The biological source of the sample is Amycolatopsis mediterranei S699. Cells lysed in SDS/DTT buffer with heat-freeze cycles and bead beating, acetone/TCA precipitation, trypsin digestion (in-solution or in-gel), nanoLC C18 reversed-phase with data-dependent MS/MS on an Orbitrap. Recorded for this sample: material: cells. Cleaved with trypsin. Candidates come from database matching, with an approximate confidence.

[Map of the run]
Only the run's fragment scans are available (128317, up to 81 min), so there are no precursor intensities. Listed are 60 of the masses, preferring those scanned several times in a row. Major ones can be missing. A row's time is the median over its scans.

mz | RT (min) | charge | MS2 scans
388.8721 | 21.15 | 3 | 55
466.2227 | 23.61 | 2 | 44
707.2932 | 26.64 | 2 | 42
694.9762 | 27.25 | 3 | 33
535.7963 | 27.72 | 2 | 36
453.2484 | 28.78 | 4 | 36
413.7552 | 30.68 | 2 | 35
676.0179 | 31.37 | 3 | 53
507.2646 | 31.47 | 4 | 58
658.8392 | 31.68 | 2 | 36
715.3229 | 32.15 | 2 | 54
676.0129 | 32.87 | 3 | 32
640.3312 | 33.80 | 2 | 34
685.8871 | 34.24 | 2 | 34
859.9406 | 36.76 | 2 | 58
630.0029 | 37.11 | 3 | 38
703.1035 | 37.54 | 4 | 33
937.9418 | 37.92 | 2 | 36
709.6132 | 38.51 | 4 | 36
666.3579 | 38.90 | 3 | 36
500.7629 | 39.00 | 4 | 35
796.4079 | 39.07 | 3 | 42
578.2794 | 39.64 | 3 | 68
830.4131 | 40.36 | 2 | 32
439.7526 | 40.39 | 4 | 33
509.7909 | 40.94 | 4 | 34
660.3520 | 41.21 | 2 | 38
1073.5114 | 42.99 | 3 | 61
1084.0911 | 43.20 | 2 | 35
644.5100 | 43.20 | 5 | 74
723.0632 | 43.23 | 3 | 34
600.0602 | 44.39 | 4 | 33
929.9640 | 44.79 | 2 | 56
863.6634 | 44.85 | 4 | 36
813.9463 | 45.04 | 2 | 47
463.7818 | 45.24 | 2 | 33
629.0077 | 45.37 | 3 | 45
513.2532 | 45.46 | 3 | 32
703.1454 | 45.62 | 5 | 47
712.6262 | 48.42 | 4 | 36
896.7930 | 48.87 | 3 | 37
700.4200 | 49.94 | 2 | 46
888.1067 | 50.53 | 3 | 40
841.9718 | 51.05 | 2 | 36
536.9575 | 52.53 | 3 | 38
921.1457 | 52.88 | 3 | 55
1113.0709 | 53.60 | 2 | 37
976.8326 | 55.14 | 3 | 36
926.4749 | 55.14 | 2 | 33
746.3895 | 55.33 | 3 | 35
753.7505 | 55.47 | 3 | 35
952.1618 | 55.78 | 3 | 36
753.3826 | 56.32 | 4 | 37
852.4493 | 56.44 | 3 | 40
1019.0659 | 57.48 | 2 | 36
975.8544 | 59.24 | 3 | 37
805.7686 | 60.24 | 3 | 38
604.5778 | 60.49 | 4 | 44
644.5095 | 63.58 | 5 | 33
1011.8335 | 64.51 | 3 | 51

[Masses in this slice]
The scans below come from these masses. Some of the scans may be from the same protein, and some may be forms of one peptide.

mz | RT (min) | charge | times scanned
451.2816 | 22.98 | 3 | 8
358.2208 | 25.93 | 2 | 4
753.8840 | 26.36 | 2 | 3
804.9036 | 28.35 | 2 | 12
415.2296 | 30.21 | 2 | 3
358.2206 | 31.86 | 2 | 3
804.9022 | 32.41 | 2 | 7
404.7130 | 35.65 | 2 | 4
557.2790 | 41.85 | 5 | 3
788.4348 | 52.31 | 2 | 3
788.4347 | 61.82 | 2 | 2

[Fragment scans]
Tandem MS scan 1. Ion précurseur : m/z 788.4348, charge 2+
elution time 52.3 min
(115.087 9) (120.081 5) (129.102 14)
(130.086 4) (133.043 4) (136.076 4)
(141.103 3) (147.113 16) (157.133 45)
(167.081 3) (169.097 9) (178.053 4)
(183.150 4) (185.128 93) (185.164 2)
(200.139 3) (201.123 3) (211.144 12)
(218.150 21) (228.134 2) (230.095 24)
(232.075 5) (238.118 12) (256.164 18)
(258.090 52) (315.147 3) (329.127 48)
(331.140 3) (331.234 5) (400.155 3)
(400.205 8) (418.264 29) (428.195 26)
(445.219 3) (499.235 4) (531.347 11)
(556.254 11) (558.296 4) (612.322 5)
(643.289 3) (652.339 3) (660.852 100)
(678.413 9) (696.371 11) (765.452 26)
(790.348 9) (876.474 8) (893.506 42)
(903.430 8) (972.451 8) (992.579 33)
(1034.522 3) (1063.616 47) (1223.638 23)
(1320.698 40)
Explained peaks: 120.081 (immonium F), 129.102 (y1-H2O), 130.086 (y1-NH3), 133.043 (immonium C(cam)), 141.103 (AP-CO internal), 147.113 (y1), 157.133 (a2), 169.097 (AP internal), 185.128 (b2), 200.139 (y2-H2O), 201.123 (y2-NH3), 218.150 (y2), 228.134 (VQ internal), 230.095 (PC(cam)-CO internal), 232.075 (C(cam)A internal), 256.164 (b3), 258.090 (PC(cam) internal), 329.127 (APC(cam) internal), 331.140 (C(cam)AV internal), 331.234 (y3), 418.264 (y4), 428.195 (PC(cam)AV internal), 531.347 (y5), 556.254 (PC(cam)AVQ internal), 612.322 (y11^2+), 643.289 (PC(cam)AVQS internal), 652.339 (y12-NH3^2+), 660.852 (y12^2+), 678.413 (y6), 696.371 (y13^2+), 765.452 (y7), 876.474 (y8-NH3), 893.506 (y8), 992.579 (y9), 1063.616 (y10), 1223.638 (y11), 1320.698 (y12)
Match: ALAPC(cam)AVQSFISLAK, firm, 99%
Source protein: Peptidyl-prolyl cis-trans isomerase B (Cyclophilin B) (RAM_26915, A0A9R0UAP2)

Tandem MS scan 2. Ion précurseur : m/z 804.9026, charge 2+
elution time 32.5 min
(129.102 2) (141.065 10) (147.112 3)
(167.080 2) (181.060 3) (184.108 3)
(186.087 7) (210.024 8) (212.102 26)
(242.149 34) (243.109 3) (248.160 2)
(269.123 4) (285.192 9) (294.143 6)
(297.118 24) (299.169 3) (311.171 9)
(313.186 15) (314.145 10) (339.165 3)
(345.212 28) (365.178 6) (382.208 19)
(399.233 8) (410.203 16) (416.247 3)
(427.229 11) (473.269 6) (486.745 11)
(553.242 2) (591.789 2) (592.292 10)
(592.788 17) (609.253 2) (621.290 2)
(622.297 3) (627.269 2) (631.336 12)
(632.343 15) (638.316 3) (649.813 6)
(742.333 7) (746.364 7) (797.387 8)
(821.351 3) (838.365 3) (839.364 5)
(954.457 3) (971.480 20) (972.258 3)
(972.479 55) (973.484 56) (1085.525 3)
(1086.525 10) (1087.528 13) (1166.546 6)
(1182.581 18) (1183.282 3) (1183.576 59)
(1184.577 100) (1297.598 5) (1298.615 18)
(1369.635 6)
Explained peaks: 129.102 (y1-H2O), 147.112 (y1), 242.149 (b3), 248.160 (y2), 285.192 (a4), 299.169 (IAN internal), 313.186 (b4), 345.212 (y3), 365.178 (y8-NH3^2+), 399.233 (a5), 410.203 (b5-NH3), 416.247 (y4), 427.229 (b5), 473.269 (y5), 591.789 (y12^2+), 621.290 (b7-NH3), 631.336 (y7), 638.316 (b7), 746.364 (y8), 954.457 (y10-NH3), 971.480 (y10), 1085.525 (y11), 1182.581 (y12)
Match: AGIANPNPQDGTGAPTK, firm, 99%
Source protein: Peptidyl-prolyl cis-trans isomerase B (Cyclophilin B) (RAM_26915, A0A9R0UAP2)

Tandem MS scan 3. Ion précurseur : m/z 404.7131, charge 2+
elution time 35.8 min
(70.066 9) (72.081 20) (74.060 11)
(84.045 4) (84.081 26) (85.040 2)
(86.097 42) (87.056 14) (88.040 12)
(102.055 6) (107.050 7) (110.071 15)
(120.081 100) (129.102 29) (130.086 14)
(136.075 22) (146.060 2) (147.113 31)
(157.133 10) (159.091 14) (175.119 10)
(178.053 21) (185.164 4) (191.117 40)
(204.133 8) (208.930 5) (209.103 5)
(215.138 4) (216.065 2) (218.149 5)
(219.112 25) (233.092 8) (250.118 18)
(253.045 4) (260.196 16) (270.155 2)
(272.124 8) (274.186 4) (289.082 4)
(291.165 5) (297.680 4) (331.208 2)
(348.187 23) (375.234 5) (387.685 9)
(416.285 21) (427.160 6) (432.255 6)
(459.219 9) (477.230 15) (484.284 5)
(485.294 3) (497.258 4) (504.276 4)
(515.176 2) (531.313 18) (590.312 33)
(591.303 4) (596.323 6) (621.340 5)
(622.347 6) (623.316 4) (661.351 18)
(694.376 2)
Explained peaks: 84.045 (immonium E-H2O), 84.081 (immonium K-NH3), 86.097 (immonium L/I), 102.055 (immonium E), 120.081 (immonium F), 129.102 (y1-H2O), 130.086 (y1-NH3), 147.113 (y1), 191.117 (a2), 204.133 (y2), 219.112 (b2), 291.165 (y3), 348.187 (y4), 459.219 (y5-H2O), 477.230 (y5), 590.312 (y6), 661.351 (y7)
Match: FALEGSGK, firm, 99%
Source protein: Uncharacterized protein (RAM_25510, A0A9R0NZP3)

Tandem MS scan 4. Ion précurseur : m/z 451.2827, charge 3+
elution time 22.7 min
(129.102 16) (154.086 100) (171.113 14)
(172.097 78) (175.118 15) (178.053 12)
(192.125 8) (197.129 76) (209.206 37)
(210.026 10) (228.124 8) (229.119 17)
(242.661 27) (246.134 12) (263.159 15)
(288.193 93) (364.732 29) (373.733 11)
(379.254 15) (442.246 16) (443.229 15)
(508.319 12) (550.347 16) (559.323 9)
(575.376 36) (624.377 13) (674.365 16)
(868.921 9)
Explained peaks: none made
Match: no peptide assigned

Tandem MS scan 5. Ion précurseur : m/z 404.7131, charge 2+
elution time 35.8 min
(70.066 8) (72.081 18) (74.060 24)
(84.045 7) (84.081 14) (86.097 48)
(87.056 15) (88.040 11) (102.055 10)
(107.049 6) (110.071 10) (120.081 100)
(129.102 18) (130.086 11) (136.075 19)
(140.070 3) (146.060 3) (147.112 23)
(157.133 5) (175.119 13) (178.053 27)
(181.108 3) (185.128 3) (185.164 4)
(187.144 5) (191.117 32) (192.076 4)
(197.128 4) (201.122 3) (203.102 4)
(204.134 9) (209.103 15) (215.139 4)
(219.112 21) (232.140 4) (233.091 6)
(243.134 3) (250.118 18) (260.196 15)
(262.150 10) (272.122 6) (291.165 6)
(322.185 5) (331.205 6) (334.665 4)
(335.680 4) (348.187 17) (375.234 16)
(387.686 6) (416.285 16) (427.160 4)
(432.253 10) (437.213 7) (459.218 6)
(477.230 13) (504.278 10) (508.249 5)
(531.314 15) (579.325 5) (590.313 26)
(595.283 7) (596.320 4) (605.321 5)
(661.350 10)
Same precursor as scan 3 and at about the same time. Recurring here: that scan's b2, y1, y2, y3, y4, y5, y6 and y7.
Explained peaks: 84.045 (immonium E-H2O), 84.081 (immonium K-NH3), 86.097 (immonium L/I), 102.055 (immonium E), 120.081 (immonium F), 129.102 (y1-H2O), 130.086 (y1-NH3), 147.112 (y1), 157.133 (AL-CO internal), 185.128 (AL internal), 191.117 (a2), 204.134 (y2), 215.139 (LE-CO internal), 219.112 (b2), 243.134 (LE internal), 291.165 (y3), 348.187 (y4), 459.218 (y5-H2O), 477.230 (y5), 590.313 (y6), 661.350 (y7)
Match: FALEGSGK, firm, 99%
Source protein: Uncharacterized protein (RAM_25510, A0A9R0NZP3)

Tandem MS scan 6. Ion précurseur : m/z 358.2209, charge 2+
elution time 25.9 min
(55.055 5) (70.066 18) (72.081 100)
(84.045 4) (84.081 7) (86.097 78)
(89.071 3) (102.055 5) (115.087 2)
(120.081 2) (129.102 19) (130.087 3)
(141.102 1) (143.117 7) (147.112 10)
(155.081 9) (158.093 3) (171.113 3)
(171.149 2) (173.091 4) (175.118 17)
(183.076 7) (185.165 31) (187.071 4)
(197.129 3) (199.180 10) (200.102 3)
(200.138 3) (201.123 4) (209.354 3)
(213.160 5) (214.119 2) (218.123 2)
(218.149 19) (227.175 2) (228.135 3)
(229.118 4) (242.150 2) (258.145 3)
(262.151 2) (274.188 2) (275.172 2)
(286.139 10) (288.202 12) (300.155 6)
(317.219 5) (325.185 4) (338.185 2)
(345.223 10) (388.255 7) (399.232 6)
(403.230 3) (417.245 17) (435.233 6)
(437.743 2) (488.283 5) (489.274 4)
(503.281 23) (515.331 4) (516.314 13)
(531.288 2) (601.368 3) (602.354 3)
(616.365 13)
Explained peaks: 72.081 (immonium V), 84.081 (immonium K-NH3), 86.097 (immonium L/I), 129.102 (y1-H2O), 130.087 (y1-NH3), 143.117 (AV-CO internal), 147.112 (y1), 171.113 (AV internal), 185.165 (a2), 187.071 (DA internal), 200.138 (y2-H2O), 201.123 (y2-NH3), 213.160 (b2), 218.149 (y2), 229.118 (LD internal), 242.150 (AVA internal), 286.139 (DAV internal), 300.155 (LDA internal), 317.219 (y3), 388.255 (y4), 503.281 (y5), 616.365 (y6)
Match: VLDAVAK, firm, 98%
Source protein: Peptidyl-prolyl cis-trans isomerase B (Cyclophilin B) (RAM_26915, A0A9R0UAP2)

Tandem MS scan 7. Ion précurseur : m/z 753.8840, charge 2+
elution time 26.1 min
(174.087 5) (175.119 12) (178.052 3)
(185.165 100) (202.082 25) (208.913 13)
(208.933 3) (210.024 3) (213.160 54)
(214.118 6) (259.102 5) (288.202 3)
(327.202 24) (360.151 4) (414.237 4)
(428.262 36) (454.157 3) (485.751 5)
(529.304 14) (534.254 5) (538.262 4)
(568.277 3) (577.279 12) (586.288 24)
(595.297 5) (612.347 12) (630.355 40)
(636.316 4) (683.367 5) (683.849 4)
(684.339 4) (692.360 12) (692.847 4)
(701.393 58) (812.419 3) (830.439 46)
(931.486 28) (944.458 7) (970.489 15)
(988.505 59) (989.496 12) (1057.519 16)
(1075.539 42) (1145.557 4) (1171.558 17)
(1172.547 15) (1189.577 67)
Explained peaks: none made
Match: unidentified

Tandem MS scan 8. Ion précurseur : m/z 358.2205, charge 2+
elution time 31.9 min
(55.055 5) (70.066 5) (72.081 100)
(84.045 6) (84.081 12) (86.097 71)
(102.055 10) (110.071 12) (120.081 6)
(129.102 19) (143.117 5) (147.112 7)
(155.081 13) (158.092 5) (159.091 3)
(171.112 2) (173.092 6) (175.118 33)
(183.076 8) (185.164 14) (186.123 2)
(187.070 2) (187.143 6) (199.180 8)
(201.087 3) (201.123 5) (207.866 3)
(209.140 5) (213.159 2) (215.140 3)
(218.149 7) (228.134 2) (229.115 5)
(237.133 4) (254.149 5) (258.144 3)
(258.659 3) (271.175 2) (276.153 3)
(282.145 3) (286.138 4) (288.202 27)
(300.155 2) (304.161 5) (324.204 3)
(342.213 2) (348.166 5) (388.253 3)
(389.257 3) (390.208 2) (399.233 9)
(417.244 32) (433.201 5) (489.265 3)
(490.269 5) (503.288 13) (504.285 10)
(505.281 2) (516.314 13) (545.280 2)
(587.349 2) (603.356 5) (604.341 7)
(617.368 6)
The same precursor as scan 6, but 6 min later. Recurring here: scan 6's b2, y1, y2 and y4.
Explained peaks: 72.081 (immonium V), 84.081 (immonium K-NH3), 86.097 (immonium L/I), 129.102 (y1-H2O), 147.112 (y1), 185.164 (a2), 201.123 (y2-NH3), 213.159 (b2), 218.149 (y2), 286.138 (DAV internal), 300.155 (LDA internal), 388.253 (y4)
Match: VLDAVAK, fair, 80%; or IVGEVAK, speculative, 10%
Source protein: Peptidyl-prolyl cis-trans isomerase B (Cyclophilin B) (RAM_26915, A0A9R0UAP2), if the peptide is right

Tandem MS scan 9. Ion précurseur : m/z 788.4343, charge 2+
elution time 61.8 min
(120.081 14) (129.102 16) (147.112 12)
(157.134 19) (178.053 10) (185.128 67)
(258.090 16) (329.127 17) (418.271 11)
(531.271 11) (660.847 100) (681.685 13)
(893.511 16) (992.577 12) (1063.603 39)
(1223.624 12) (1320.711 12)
The same precursor as scan 1, but 10 min later. The peaks in common include that scan's y1, y4, y8, y9, y10, y11, y12 and y12^2+.
Explained peaks: 120.081 (immonium F), 129.102 (y1-H2O), 147.112 (y1), 157.134 (a2), 185.128 (b2), 258.090 (PC(cam) internal), 329.127 (APC(cam) internal), 418.271 (y4), 660.847 (y12^2+), 893.511 (y8), 992.577 (y9), 1063.603 (y10), 1223.624 (y11), 1320.711 (y12)
Match: ALAPC(cam)AVQSFISLAK, firm, 99%
Source protein: Peptidyl-prolyl cis-trans isomerase B (Cyclophilin B) (RAM_26915, A0A9R0UAP2)

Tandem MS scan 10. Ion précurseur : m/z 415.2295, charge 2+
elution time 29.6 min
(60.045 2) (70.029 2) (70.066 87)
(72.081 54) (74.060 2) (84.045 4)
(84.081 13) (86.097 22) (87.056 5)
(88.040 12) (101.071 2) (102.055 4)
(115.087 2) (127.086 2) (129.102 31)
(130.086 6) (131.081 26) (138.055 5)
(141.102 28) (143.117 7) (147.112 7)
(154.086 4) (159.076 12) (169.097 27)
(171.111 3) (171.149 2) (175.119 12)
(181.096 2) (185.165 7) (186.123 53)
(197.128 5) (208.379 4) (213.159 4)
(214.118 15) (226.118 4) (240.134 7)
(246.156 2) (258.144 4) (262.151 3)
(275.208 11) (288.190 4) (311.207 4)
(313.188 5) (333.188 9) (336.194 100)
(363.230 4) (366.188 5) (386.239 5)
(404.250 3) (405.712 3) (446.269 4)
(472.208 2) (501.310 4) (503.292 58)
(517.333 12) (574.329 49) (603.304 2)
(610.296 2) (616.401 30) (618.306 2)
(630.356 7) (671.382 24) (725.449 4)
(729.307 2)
Explained peaks: 60.045 (a1), 70.066 (immonium P), 86.097 (immonium L/I), 131.081 (a2), 141.102 (AP-CO internal), 143.117 (GL-CO internal), 159.076 (b2), 169.097 (AP internal), 171.111 (GL internal), 175.119 (y1), 226.118 (PAG internal), 240.134 (APA internal), 262.151 (y2), 333.188 (y3), 336.194 (y7^2+), 446.269 (y4), 503.292 (y5), 574.329 (y6), 671.382 (y7)
Match: SAPAGLASR, firm, 99%
Source protein: Uncharacterized protein (RAM_25510, A0A9R0NZP3)
Probably mixed in: NVVLEKK (2+, m/z 415.26): 147.112 (y1), 214.118 (b2), 275.208 (y2), 313.188 (b3), 404.250 (y3), 517.333 (y4), 616.401 (y5)

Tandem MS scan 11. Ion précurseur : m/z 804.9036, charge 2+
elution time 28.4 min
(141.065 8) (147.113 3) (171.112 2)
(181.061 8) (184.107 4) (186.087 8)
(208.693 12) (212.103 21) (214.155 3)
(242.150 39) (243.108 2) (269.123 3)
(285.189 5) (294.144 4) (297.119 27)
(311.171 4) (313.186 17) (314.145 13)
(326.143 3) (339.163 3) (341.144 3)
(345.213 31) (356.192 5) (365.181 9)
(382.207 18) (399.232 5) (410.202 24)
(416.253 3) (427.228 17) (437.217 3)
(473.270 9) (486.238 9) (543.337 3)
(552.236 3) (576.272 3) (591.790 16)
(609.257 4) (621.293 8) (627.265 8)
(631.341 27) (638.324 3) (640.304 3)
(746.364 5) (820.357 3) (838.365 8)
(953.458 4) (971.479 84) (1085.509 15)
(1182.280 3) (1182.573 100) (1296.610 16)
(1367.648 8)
Same precursor as scan 2, but 4 min earlier. Recurring here: that scan's y4, y5, y7, y8, y10, y11, y12 and y12^2+.
Explained peaks: 147.113 (y1), 171.112 (GI internal), 184.107 (NP-CO internal), 186.087 (AN internal), 212.103 (NP internal), 214.155 (a3), 242.150 (b3), 285.189 (a4), 313.186 (b4), 326.143 (NPN internal), 341.144 (PQD internal), 345.213 (y3), 356.192 (GIAN internal), 399.232 (a5), 410.202 (b5-NH3), 416.253 (y4), 427.228 (b5), 473.270 (y5), 486.238 (y10^2+), 552.236 (PNPQD internal), 591.790 (y12^2+), 609.257 (PNPQDG internal), 621.293 (b7-NH3), 631.341 (y7), 638.324 (b7), 640.304 (y13-NH3^2+), 746.364 (y8), 953.458 (y10-H2O), 971.479 (y10), 1085.509 (y11), 1182.573 (y12), 1296.610 (y13), 1367.648 (y14)
Match: AGIANPNPQDGTGAPTK, firm, 99%
Source protein: Peptidyl-prolyl cis-trans isomerase B (Cyclophilin B) (RAM_26915, A0A9R0UAP2)

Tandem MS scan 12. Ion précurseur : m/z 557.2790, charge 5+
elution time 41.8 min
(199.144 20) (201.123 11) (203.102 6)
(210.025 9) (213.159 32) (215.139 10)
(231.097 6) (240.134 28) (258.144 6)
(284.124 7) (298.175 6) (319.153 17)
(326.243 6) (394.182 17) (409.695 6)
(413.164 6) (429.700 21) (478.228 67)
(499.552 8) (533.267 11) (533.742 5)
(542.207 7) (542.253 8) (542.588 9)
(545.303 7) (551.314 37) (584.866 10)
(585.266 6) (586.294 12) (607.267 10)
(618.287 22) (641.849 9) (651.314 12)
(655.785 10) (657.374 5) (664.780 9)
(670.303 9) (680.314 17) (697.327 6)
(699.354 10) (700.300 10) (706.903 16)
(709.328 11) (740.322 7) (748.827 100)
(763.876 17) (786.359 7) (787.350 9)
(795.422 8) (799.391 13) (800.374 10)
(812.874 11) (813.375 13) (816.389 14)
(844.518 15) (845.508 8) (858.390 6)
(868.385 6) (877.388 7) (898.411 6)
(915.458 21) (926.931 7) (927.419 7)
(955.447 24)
Explained peaks: none made
Match: unidentified

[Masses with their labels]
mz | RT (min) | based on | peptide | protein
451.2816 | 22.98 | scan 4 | unlabelled | -
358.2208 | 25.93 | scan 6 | VLDAVAK | Peptidyl-prolyl cis-trans isomerase B (Cyclophilin B) (A0A9R0UAP2)
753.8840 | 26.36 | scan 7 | unlabelled | -
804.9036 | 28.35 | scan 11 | AGIANPNPQDGTGAPTK | Peptidyl-prolyl cis-trans isomerase B (Cyclophilin B) (A0A9R0UAP2)
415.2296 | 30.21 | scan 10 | SAPAGLASR | Uncharacterized protein (A0A9R0NZP3)
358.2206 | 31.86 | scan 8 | VLDAVAK (uncertain) | Peptidyl-prolyl cis-trans isomerase B (Cyclophilin B) (A0A9R0UAP2), if the peptide is right
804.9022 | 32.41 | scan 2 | AGIANPNPQDGTGAPTK | Peptidyl-prolyl cis-trans isomerase B (Cyclophilin B) (A0A9R0UAP2)
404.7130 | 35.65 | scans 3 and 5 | FALEGSGK | Uncharacterized protein (A0A9R0NZP3)
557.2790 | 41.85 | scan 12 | unlabelled | -
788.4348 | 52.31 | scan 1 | ALAPC(cam)AVQSFISLAK | Peptidyl-prolyl cis-trans isomerase B (Cyclophilin B) (A0A9R0UAP2)
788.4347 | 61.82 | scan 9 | ALAPC(cam)AVQSFISLAK | Peptidyl-prolyl cis-trans isomerase B (Cyclophilin B) (A0A9R0UAP2)

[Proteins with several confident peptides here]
- Scans 1, 2, 6, 9 and 11: 3 peptides of Peptidyl-prolyl cis-trans isomerase B (Cyclophilin B) (RAM_26915, A0A9R0UAP2). These scans cover residues 144-158 and 258-281 of its 291 residues. Scan 8 may belong here too.
- Scans 3, 5 and 10: 2 peptides of Uncharacterized protein (RAM_25510, A0A9R0NZP3). These scans cover residues 9-16 and 80-88 of its 90 residues.